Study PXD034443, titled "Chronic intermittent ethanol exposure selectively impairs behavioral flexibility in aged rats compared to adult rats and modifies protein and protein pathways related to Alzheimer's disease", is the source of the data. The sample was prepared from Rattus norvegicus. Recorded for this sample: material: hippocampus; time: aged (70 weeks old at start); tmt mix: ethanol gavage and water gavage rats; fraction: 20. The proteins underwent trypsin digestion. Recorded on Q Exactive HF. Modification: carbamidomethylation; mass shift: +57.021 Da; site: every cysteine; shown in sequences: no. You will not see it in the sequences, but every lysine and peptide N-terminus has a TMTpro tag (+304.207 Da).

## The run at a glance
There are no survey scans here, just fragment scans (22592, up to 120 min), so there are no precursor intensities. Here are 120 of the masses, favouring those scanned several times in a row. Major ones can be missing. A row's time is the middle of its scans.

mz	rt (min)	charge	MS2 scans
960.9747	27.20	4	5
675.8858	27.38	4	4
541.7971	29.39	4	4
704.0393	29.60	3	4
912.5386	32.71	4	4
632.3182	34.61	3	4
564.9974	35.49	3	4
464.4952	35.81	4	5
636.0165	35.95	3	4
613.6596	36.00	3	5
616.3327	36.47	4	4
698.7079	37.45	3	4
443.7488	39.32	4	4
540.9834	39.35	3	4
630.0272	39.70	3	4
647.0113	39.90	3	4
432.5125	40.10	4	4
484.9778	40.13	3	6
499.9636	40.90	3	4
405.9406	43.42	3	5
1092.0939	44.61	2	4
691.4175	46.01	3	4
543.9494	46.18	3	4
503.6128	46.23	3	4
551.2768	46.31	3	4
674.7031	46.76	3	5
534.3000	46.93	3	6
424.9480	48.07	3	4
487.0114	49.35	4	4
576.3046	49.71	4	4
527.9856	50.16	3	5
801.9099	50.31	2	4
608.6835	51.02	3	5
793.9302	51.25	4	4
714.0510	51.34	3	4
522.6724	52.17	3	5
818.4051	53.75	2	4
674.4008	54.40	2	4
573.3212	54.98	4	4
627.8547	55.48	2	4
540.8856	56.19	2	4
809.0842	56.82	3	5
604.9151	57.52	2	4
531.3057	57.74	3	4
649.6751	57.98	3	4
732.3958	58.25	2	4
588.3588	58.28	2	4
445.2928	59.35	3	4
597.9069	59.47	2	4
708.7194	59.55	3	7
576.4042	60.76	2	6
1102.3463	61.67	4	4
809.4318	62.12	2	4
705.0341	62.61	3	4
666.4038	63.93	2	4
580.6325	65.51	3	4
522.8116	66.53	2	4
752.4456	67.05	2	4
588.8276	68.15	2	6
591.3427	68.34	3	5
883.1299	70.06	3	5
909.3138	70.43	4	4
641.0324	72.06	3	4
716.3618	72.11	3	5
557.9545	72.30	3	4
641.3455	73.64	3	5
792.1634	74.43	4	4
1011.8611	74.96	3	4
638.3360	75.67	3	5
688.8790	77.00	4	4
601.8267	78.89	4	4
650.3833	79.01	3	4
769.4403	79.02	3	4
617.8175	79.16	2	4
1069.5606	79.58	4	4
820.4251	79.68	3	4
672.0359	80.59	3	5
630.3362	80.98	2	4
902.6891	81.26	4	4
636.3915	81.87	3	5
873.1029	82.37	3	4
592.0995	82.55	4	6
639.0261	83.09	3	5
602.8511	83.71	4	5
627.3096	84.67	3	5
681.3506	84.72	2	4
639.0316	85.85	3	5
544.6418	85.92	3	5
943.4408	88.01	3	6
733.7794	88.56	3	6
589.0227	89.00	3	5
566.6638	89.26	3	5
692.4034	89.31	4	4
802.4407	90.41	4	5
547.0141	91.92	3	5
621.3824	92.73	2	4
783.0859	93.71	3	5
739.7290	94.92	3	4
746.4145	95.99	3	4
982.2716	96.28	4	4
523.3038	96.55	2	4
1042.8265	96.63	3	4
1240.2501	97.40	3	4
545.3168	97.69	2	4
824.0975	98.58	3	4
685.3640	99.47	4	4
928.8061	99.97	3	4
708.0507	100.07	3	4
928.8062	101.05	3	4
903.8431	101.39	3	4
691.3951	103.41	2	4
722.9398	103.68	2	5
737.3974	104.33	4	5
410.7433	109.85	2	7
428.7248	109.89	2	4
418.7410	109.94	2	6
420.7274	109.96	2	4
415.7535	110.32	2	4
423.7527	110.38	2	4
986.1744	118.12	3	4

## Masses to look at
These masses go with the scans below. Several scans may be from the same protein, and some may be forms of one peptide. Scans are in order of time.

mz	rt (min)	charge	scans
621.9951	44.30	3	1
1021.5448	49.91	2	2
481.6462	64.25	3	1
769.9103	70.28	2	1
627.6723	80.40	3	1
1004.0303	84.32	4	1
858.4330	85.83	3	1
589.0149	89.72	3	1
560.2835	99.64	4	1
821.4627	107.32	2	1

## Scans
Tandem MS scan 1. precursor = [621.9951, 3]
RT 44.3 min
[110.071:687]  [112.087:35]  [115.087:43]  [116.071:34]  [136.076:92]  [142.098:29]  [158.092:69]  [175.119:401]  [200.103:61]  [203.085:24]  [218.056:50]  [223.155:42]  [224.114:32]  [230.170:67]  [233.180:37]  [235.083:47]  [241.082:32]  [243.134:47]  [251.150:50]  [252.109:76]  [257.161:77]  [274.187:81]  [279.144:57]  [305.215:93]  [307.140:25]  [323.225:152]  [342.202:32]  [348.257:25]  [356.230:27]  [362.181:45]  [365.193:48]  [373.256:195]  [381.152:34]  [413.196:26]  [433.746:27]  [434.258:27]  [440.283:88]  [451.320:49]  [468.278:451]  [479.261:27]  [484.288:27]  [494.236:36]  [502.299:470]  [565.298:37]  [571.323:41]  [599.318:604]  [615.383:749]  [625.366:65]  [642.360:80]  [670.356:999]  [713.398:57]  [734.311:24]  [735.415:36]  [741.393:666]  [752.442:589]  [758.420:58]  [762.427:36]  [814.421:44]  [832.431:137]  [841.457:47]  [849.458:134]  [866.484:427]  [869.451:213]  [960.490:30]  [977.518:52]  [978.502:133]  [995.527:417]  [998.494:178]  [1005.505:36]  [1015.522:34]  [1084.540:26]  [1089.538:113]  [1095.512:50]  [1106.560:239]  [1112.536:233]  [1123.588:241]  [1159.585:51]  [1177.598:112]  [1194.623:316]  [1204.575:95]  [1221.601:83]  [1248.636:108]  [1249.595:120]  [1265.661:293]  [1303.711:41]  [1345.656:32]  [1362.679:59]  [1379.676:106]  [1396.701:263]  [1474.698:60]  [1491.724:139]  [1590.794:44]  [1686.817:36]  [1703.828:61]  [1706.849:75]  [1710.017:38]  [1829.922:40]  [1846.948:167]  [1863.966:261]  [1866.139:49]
Ion assignments: b(3)+ 670.356; y(5)+ 615.383; imm H 110.071; b(4)+ 741.393; b(2)+ 599.318; y(6)+ 752.442; y(4)+ 502.299; b(1)+ 468.278; y(7)+ 866.484; y(8)+ 995.527; y(1)+ 175.119; y(10)+ 1194.623; y(11)+ 1265.661; y(12)+ 1396.701; parent+ 1863.966; y(9)+ 1123.588; y(9)-NH3+ 1106.560; b(7)+ 1112.536; b(5)+ 869.451; y(3)+ 373.256; b(6)+ 998.494; b(10)+ 1491.724; y(7)-NH3+ 849.458; y(8)-NH3+ 978.502; b(8)+ 1249.595; y(10)-NH3+ 1177.598; y(11)-NH3+ 1248.636; y(12)-NH3+ 1379.676; cleaved tag 305.215; imm Y 136.076; a(1)+ 440.283; a(8)+ 1221.601; y(2)+ 274.187; a(3)+ 642.360; y(2)-NH3+ 257.161; int. NH 252.109; y(1)-NH3+ 158.092; int. AQ 200.103; b(10)-NH3+ 1474.698; b(9)+ 1362.679; a(4)+ 713.398; y(8)-H2O+ 977.518; b(7)-NH3+ 1095.512; int. HL 251.150; int. NHL 365.193; a(5)+ 841.457; int. LE 243.134; b(11)+ 1590.794; int. HL-CO 223.155; a(2)+ 571.323; int. ENHL 494.236; y(6)-NH3+ 735.415; imm R-NH3 112.087; int. ENH 381.152; int. LEV 342.202; b(9)-NH3+ 1345.656; int. NH-CO 224.114; y(4)-H2O+ 484.288; int. HLEV 479.261; y(3)-NH3+ 356.230; y(7)++ 433.746; a(7)+ 1084.540; int. MA 203.085
Proposed sequence: YMAAQENHLEVVR
P(correct): 99%
Protein: Ankyrin-3 (Ank3, O70511)

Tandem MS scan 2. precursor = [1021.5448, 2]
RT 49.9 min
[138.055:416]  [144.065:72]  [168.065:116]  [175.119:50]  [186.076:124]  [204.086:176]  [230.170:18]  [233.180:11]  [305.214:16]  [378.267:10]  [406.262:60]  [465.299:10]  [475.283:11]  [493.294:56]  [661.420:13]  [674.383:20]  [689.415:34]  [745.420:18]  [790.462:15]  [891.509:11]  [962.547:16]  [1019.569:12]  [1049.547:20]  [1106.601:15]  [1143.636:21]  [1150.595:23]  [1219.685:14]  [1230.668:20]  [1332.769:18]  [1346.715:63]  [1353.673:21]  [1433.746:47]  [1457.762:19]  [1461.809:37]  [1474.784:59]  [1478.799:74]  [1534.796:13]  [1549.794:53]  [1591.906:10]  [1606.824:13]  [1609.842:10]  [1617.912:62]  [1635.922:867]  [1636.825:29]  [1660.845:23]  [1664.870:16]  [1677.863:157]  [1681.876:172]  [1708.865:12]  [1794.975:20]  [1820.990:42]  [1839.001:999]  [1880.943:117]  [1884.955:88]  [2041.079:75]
Ion assignments: Y1+ 1839.001; Y0+ 1635.922; oxonium HexNAc fragment 138.055; oxonium HexNAc 204.086; oxonium HexNAc-H2O 186.076; oxonium HexNAc-2H2O 168.065; oxonium HexNAc fragment 144.065; b(1)+ 406.262; b(2)+ 493.294; y(1)+ 175.119; b(12)+ 1461.809; b(4)+ 689.415; y(11)+ 1143.636; y(12)+ 1230.668; y(6)+ 674.383; y(7)+ 745.420; b(11)+ 1332.769; cleaved tag 305.214; b(7)+ 962.547; b(5)+ 790.462; b(9)+ 1106.601; b(10)+ 1219.685; a(4)+ 661.420; b(8)+ 1019.569; b(2)-H2O+ 475.283; b(6)+ 891.509; a(1)+ 378.267; a(2)+ 465.299
Proposed sequence: TSPVTTAGSLLER + O-linked sugar of composition HexNAc2 (+406.159 Da) (site open)
P(correct): 90%
Protein: a variant or close relative of Ankyrin-3 (Ank3, O70511)

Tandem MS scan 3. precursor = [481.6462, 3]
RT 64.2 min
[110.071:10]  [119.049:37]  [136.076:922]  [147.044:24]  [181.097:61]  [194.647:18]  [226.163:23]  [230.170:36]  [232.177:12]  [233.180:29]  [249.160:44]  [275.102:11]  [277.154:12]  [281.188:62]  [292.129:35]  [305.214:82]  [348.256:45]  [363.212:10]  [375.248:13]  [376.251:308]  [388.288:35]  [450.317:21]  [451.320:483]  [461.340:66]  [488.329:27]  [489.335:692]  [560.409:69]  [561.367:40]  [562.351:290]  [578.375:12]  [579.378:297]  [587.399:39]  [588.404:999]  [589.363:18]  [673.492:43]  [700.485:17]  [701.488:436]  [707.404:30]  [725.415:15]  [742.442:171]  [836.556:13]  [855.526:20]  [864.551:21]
Ion assignments: b(3)+ 588.404; imm Y 136.076; b(2)+ 489.335; y(1)+ 451.320; b(4)+ 701.488; b(1)+ 376.251; y(2)+ 579.378; y(2)-NH3+ 562.351; y(3)+ 742.442; cleaved tag 305.214; a(3)+ 560.409; a(2)+ 461.340; a(1)+ 348.256; int. LY-CO 249.160; a(4)+ 673.492; y(2)-H2O+ 561.367; int. YQ 292.129; y(1)++ 226.163; b(5)+ 864.551; y(4)+ 855.526; y(3)-NH3+ 725.415; a(5)+ 836.556; int. LY 277.154; y(3)-NH3++ 363.212
Proposed sequence: AIVLYQK
P(correct): 99%
Protein: Islet cell autoantigen 1 (Ica1, Q63054)

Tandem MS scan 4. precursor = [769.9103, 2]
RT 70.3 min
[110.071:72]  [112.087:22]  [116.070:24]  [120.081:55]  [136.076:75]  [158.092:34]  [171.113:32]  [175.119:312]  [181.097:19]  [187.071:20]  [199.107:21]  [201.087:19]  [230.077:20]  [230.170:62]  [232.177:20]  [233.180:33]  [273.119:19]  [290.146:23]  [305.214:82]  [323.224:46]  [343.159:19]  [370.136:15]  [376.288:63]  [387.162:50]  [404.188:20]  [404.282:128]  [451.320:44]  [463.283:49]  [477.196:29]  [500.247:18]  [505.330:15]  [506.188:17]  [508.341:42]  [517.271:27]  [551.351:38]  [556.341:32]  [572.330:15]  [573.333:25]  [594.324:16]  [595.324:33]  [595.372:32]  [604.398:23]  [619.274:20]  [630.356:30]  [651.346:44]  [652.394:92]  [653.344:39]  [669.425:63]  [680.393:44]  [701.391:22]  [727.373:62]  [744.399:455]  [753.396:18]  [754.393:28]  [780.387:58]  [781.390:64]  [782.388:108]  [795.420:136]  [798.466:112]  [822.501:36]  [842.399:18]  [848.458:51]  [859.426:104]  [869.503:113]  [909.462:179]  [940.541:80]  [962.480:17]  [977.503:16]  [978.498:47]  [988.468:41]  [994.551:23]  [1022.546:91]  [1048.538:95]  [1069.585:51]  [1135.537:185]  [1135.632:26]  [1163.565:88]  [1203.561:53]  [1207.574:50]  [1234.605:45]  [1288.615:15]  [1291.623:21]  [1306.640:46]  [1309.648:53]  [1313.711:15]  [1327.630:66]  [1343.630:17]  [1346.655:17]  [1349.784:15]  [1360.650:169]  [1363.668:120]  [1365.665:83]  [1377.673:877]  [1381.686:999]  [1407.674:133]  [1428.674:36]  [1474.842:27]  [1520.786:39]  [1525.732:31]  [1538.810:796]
Ion assignments: parent+ 1538.810; y(6)+ 744.399; y(1)+ 175.119; y(9)+ 1135.537; b(5)+ 909.462; b(4)+ 795.420; b(1)+ 404.282; y(7)+ 859.426; a(3)+ 652.394; b(6)+ 1022.546; cleaved tag 305.214; a(1)+ 376.288; y(6)-NH3+ 727.373; imm F 120.081; y(3)-NH3+ 387.162; b(3)+ 680.393; y(8)+ 988.468; b(2)+ 551.351; y(1)-NH3+ 158.092; y(5)+ 630.356; y(4)+ 517.271; b(7)+ 1135.632; y(2)+ 290.146; a(6)+ 994.551; imm R-NH3 112.087; y(3)+ 404.188; y(2)-NH3+ 273.119; int. DNL 343.159; y(4)-NH3+ 500.247; y(7)-NH3+ 842.399; int. FEDN 506.188
Proposed sequence: VFEDNLLNDR
P(correct): 99%
Protein: Tubulin-specific chaperone D (rCG_35584, A6HLP7)
Likely co-fragmented peptide: GTMGEPTYDAEFQHFLR (3+, m/z 768.37): b(2)+ 463.283; y(4)+ 572.330; b(3)+ 594.324; b(4)+ 651.346; b(5)+ 780.387

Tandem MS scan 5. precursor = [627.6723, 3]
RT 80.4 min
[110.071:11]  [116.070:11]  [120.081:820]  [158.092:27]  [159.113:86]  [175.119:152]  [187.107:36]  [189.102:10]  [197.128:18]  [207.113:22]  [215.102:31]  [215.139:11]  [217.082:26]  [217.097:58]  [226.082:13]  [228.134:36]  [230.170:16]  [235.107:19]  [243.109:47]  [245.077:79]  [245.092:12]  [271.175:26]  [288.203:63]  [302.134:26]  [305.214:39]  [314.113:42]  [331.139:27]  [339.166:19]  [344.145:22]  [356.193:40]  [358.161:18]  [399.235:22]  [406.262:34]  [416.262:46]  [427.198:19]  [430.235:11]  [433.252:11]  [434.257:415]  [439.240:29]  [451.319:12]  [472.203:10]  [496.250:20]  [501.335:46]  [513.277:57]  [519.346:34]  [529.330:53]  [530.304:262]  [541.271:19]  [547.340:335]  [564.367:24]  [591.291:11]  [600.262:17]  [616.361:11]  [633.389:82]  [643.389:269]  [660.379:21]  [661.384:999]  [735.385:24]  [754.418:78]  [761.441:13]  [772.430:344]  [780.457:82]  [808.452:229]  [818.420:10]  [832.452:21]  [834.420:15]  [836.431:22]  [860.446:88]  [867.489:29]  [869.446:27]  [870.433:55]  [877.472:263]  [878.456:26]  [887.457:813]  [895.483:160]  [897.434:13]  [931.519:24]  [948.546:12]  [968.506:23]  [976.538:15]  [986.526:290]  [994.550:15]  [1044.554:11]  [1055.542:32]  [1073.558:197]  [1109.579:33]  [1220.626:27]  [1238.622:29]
Ion assignments: b(3)+ 661.384; imm F 120.081; y(7)+ 887.457; b(1)+ 434.257; y(6)+ 772.430; b(2)+ 547.340; y(8)+ 986.526; y(5)+ 643.389; b(5)-H2O+ 877.472; y(4)+ 530.304; b(4)+ 808.452; y(9)+ 1073.558; b(5)+ 895.483; y(1)+ 175.119; int. SV-CO 159.113; a(3)+ 633.389; a(4)+ 780.457; int. DE 245.077; y(6)-H2O+ 754.418; y(2)+ 288.203; int. FS-H2O 217.097; y(4)-NH3+ 513.277; y(7)-NH3+ 870.433; b(2)-H2O+ 529.330; int. NQ 243.109; y(3)+ 416.262; int. INQ 356.193; cleaved tag 305.214; int. SV 187.107; int. LN 228.134; a(1)+ 406.262; a(2)+ 519.346; b(7)+ 1109.579; y(9)-H2O+ 1055.542; int. VD 215.102; b(8)+ 1238.622; a(5)+ 867.489; y(7)-H2O+ 869.446; y(10)+ 1220.626; y(1)-NH3+ 158.092; y(2)-NH3+ 271.175; int. DE-CO 217.082; b(5)-NH3+ 878.456; int. SVD 302.134; y(8)-H2O+ 968.506; int. VDE 344.145; y(3)-NH3+ 399.235; int. FS-CO 207.113; int. FS 235.107; int. DEI 358.161; b(6)+ 994.550; b(6)-H2O+ 976.538; int. DEIN 472.203
Proposed sequence: ELNFSVDEINQIR
P(correct): 99%
Protein: Ankyrin-3 (Ank3, O70511)

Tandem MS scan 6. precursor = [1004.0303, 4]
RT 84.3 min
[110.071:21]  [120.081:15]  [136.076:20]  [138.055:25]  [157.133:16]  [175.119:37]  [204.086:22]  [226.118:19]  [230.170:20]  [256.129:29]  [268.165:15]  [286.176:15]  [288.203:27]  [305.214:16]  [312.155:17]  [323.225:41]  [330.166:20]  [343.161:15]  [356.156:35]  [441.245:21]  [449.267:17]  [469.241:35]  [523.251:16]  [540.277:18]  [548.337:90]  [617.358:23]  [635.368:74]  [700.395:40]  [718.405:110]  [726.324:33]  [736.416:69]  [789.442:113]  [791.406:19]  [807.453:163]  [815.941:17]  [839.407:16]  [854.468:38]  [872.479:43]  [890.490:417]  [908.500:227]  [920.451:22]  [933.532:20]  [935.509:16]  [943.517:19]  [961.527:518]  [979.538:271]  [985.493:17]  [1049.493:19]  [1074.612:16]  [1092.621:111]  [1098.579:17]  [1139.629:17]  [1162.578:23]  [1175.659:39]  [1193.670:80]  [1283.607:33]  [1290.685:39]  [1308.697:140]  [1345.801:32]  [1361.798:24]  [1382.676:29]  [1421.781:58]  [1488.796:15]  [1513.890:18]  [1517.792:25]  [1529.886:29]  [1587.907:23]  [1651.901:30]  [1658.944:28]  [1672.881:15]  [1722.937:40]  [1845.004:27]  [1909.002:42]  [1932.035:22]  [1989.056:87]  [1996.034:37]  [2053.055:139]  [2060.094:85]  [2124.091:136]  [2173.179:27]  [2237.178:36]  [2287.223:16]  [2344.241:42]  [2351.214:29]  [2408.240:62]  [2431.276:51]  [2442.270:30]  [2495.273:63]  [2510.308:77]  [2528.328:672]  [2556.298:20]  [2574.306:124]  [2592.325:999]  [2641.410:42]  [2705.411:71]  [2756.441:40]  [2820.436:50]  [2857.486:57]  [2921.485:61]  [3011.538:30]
Ion assignments: y(22)+ 2592.325; y(22)-CH4SO+ 2528.328; b(8)-H2O+ 961.527; b(7)-H2O+ 890.490; b(8)+ 979.538; b(7)+ 908.500; b(6)+ 807.453; b(11)+ 1308.697; y(16)+ 2053.055; y(17)+ 2124.091; y(22)-H2O+ 2574.306; b(6)-H2O+ 789.442; b(9)+ 1092.621; b(5)-H2O+ 718.405; b(3)+ 548.337; y(16)-CH4SO+ 1989.056; y(17)-CH4SO+ 2060.094; b(10)+ 1193.670; b(4)+ 635.368; y(23)+ 2705.411; b(5)+ 736.416; y(21)+ 2495.273; y(20)+ 2408.240; y(25)+ 2921.485; b(12)+ 1421.781; y(25)-CH4SO+ 2857.486; y(21)-CH4SO+ 2431.276; y(24)+ 2820.436; y(23)-CH4SO+ 2641.410; y(14)+ 1909.002; y(20)-CH4SO+ 2344.241; y(12)+ 1722.937; y(24)-CH4SO+ 2756.441; b(10)-H2O+ 1175.659; b(11)-H2O+ 1290.685; y(15)+ 1996.034; y(1)+ 175.119; y(18)+ 2237.178; int. PSGN 356.156; int. PSGNL 469.241; y(11)+ 1651.901; y(19)+ 2351.214; y(12)-CH4SO+ 1658.944; y(2)+ 288.203; y(14)-CH4SO+ 1845.004; y(18)-CH4SO+ 2173.179; y(26)++ 1517.792; y(9)+ 1162.578; y(11)-CH4SO+ 1587.907; b(4)-H2O+ 617.358; y(15)-CH4SO+ 1932.035; y(7)+ 920.451; int. ITD 330.166; y(8)+ 1049.493; y(6)+ 791.406; int. PSGNLA 540.277; int. ITD-H2O 312.155; y(9)-CH4SO+ 1098.579; b(2)+ 449.267; y(8)-CH4SO+ 985.493; y(19)-CH4SO+ 2287.223; b(9)-H2O+ 1074.612; cleaved tag 305.214; int. TAI 286.176; int. TAI-H2O 268.165
Proposed sequence: SGVSTATAITDIPSGNLAGSGEAGKLEEVM[Oxidation]QELR
P(correct): 99%
Protein: Coronin (Coro1b, G3V940)

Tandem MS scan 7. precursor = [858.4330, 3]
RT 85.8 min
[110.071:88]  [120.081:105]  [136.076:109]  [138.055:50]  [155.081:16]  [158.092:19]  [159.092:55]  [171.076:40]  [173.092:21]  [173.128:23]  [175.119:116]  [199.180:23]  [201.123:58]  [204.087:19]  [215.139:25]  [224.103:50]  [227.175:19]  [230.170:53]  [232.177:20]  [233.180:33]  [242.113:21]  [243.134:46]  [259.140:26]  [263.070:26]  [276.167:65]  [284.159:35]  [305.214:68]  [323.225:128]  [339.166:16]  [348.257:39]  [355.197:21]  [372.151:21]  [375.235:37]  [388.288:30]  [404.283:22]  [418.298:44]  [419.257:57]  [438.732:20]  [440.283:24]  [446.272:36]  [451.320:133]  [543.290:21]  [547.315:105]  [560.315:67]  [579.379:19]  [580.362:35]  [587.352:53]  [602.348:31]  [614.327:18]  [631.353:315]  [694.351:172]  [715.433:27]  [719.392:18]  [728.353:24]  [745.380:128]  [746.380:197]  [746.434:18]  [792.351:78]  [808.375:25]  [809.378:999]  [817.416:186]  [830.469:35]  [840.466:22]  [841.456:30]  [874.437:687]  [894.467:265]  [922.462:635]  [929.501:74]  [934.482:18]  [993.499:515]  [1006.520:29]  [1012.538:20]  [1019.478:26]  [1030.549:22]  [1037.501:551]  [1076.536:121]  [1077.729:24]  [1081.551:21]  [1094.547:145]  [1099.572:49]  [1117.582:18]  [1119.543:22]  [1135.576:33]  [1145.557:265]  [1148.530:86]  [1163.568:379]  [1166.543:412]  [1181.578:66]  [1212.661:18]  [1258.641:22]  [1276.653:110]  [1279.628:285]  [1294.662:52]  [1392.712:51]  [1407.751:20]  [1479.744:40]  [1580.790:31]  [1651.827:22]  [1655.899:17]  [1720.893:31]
Ion assignments: b(4)+ 809.378; y(9)+ 874.437; b(5)+ 922.462; y(10)+ 1037.501; b(6)+ 993.499; y(11)+ 1166.543; b(8)-H2O+ 1163.568; y(6)+ 631.353; y(12)+ 1279.628; a(5)+ 894.467; y(7)+ 746.380; y(8)+ 817.416; b(3)+ 694.351; b(7)+ 1094.547; b(4)-CH4SO+ 745.380; b(7)-H2O+ 1076.536; y(1)+ 175.119; b(9)-H2O+ 1276.653; imm Y 136.076; b(2)+ 547.315; y(11)-H2O+ 1148.530; b(4)-NH3+ 792.351; b(6)-CH4SO+ 929.501; cleaved tag 305.214; y(5)+ 560.315; b(8)+ 1181.578; y(2)+ 276.167; int. SL 201.123; b(1)+ 419.257; b(9)+ 1294.662; y(13)+ 1392.712; int. LE 243.134; y(14)+ 1479.744; y(3)+ 375.235; y(4)+ 446.272; y(15)+ 1580.790; int. M[Oxidation]D 263.070; y(2)-NH3+ 259.140; int. LE-CO 215.139; int. LL-CO 199.180; int. SL-CO 173.128; y(16)+ 1651.827; b(7)-CH4SO+ 1030.549; int. ADAN 372.151; y(5)-NH3+ 543.290; int. AT 173.092; b(10)+ 1407.751; y(1)-NH3+ 158.092; int. LL 227.175; y(6)-NH3+ 614.327; b(8)-CH4SO+ 1117.582; int. AT-H2O 155.081
Proposed sequence: NQM[Oxidation]DIATSLLEYGADANAVTR
P(correct): 99%
Protein: Ankyrin-3 (Ank3, O70511)

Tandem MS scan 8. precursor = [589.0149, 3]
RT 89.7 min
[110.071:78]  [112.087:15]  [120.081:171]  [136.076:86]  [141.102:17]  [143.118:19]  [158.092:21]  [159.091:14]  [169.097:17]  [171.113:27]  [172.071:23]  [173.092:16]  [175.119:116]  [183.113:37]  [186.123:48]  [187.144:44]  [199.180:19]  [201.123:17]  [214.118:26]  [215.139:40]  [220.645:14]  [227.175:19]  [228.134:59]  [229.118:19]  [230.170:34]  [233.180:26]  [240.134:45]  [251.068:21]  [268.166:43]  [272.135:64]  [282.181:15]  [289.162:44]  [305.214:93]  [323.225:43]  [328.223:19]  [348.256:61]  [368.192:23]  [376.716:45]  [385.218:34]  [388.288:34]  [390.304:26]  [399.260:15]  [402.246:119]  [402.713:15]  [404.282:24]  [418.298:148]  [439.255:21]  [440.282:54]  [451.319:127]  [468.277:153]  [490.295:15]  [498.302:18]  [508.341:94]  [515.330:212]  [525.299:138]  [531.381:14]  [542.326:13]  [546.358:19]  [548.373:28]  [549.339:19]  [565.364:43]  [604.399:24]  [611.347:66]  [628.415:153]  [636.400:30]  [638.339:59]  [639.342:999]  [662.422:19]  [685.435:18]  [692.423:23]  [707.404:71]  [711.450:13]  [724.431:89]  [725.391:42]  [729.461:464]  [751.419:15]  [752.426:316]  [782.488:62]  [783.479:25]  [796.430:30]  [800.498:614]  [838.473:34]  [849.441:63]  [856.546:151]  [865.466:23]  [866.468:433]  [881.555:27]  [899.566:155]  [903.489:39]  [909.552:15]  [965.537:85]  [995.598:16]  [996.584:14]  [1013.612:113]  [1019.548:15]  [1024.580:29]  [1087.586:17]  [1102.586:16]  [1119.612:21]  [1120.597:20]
Ion assignments: b(3)+ 639.342; y(7)+ 800.498; y(6)+ 729.461; b(5)+ 866.468; b(4)+ 752.426; y(4)+ 515.330; y(8)+ 899.566; b(1)+ 468.277; y(5)+ 628.415; b(2)+ 525.299; y(3)+ 402.246; y(1)+ 175.119; y(9)+ 1013.612; cleaved tag 305.214; a(4)+ 724.431; imm Y 136.076; b(6)+ 965.537; a(3)+ 611.347; y(2)-NH3+ 272.135; b(5)-NH3+ 849.441; y(7)-H2O+ 782.488; int. NI 228.134; a(1)+ 440.282; int. NV-CO 186.123; y(2)+ 289.162; int. TL-CO 187.144; int. TL 215.139; y(3)-NH3+ 385.218; a(5)+ 838.473; y(8)-H2O+ 881.555; int. VA 171.113; int. NV 214.118; y(7)-NH3+ 783.479; int. GN 172.071; y(1)-NH3+ 158.092; b(8)-H2O+ 1119.612; b(8)-NH3+ 1120.597; int. TLL 328.223; int. VA-CO 143.118; int. LL-CO 199.180; int. LL 227.175; y(4)-NH3+ 498.302; int. AT 173.092; y(9)-H2O+ 995.598; int. ATLL 399.260; imm R-NH3 112.087; b(7)-NH3+ 1019.548; y(9)-NH3+ 996.584; y(6)-H2O+ 711.450
Proposed sequence: YGNINVATLLLNR
P(correct): 99%
Protein: Ankyrin-3 (Ank3, O70511)

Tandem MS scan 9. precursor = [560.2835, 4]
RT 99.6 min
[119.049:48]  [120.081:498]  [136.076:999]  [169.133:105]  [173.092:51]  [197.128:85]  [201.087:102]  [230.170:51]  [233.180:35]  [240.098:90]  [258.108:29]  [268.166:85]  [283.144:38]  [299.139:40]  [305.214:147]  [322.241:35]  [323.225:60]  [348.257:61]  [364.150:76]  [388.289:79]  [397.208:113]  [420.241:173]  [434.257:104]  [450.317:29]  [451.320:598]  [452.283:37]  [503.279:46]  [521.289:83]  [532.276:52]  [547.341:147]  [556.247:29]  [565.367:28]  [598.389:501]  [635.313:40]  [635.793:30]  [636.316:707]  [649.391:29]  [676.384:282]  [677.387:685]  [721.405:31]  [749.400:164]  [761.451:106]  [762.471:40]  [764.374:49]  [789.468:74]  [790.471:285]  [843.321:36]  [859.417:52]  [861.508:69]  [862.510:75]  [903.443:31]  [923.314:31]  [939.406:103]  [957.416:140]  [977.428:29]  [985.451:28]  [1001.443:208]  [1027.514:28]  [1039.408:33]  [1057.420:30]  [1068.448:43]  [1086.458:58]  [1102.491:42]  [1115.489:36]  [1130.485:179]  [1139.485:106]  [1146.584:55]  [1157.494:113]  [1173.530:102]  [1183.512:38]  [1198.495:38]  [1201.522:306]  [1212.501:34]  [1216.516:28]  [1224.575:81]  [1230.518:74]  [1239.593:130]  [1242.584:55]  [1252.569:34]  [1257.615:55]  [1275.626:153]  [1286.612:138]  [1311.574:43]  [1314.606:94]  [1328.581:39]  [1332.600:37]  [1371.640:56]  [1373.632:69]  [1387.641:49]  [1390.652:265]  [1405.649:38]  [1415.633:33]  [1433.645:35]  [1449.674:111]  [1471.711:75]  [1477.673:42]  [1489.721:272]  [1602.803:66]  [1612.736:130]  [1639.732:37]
Ion assignments: imm Y 136.076; b(3)+ 636.316; y(1)+ 451.320; y(2)+ 598.389; imm F 120.081; b(8)+ 1201.522; y(9)+ 1489.721; y(8)+ 1390.652; b(7)+ 1130.485; b(1)+ 420.241; b(4)+ 749.400; y(7)+ 1275.626; cleaved tag 305.214; a(9)+ 1286.612; a(10)+ 1449.674; y(3)+ 761.451; a(8)+ 1173.530; b(9)+ 1314.606; b(2)+ 521.289; y(9)-H2O+ 1471.711; y(8)-NH3+ 1373.632; y(10)+ 1602.803; y(7)-H2O+ 1257.615; y(11)++ 859.417; b(2)-H2O+ 503.279; a(7)+ 1102.491; b(10)+ 1477.673; b(8)-H2O+ 1183.512; a(4)+ 721.405
Proposed sequence: DTDIVDEAIYYFK, carrying a calcium ion in place of two protons (+37.947 Da) at an undetermined site
P(correct): 90%
Protein: Actin related protein 2/3 complex, subunit 3 (Arpc3, A0A8I6AL89)

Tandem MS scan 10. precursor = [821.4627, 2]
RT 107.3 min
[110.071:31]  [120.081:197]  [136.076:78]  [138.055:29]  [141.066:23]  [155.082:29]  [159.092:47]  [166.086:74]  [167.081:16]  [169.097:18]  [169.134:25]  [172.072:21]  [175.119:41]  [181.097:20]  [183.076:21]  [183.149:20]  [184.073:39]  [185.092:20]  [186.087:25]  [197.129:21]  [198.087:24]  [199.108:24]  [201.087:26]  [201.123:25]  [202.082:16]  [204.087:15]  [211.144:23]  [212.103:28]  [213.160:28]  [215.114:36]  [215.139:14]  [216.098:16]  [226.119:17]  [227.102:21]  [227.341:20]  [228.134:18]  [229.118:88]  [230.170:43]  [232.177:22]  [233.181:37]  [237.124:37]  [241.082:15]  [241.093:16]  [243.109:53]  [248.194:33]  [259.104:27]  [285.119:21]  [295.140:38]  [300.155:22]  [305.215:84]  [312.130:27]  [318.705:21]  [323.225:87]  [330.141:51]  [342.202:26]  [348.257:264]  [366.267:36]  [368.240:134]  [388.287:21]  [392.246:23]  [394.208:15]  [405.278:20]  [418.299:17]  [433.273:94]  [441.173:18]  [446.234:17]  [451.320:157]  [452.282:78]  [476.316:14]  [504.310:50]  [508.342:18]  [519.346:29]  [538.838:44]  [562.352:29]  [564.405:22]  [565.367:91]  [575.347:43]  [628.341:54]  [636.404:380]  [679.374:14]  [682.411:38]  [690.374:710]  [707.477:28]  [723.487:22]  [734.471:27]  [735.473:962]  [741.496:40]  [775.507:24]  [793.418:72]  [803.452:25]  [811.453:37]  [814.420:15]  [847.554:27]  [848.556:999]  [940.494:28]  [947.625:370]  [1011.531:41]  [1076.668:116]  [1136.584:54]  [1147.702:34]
Ion assignments: b(5)+ 848.556; b(4)+ 735.473; b(3)+ 636.404; b(6)+ 947.625; imm F 120.081; b(7)+ 1076.668; b(2)+ 565.367; int. VE 229.118; cleaved tag 305.215; b(1)+ 452.282; y(1)+ 166.086; int. GGGA 243.109; int. SGG-H2O 184.073; y(2)+ 237.124; b(8)+ 1147.702; int. VI 213.160; a(4)+ 707.477; int. SGGG 259.104; int. IVE 342.202; int. EA 201.087; int. GGA 186.087; int. VE-CO 201.123; int. ASG-H2O 198.087; int. VEA 300.155; int. EA-H2O 183.076; int. GGG 172.072; int. ASG 216.098; int. SGG 202.082
Proposed sequence: FLAVIVEASGGGAF
P(correct): 99%
Protein: Coronin (Coro1b, G3V940)

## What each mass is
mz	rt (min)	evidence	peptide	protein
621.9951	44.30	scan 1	YMAAQENHLEVVR	Ank3
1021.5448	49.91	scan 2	TSPVTTAGSLLER with O-linked sugar of composition HexNAc2 (+406.159 Da) (unlocalised)	a variant or close relative of Ank3
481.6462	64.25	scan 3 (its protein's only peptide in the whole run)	AIVLYQK	Ica1 (rests on one peptide)
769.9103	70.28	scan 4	VFEDNLLNDR	Tubulin-specific chaperone D (A6HLP7)
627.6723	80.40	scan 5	ELNFSVDEINQIR	Ank3
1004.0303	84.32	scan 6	SGVSTATAITDIPSGNLAGSGEAGKLEEVM[Oxidation]QELR	Coro1b
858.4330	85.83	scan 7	NQM[Oxidation]DIATSLLEYGADANAVTR	Ank3
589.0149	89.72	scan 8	YGNINVATLLLNR	Ank3
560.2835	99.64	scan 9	DTDIVDEAIYYFK with a calcium ion in place of two protons (+37.947 Da) (unlocalised)	Arpc3
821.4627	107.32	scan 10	FLAVIVEASGGGAF	Coro1b

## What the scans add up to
- Scans 1, 2, 5, 7 and 8: 5 peptides of Ankyrin-3 (Ank3, O70511) or of its close relatives.
- Scans 6 and 10: 2 peptides of Coronin (Coro1b, G3V940). These scans cover residues 54-67 and 430-463 of its 491 residues.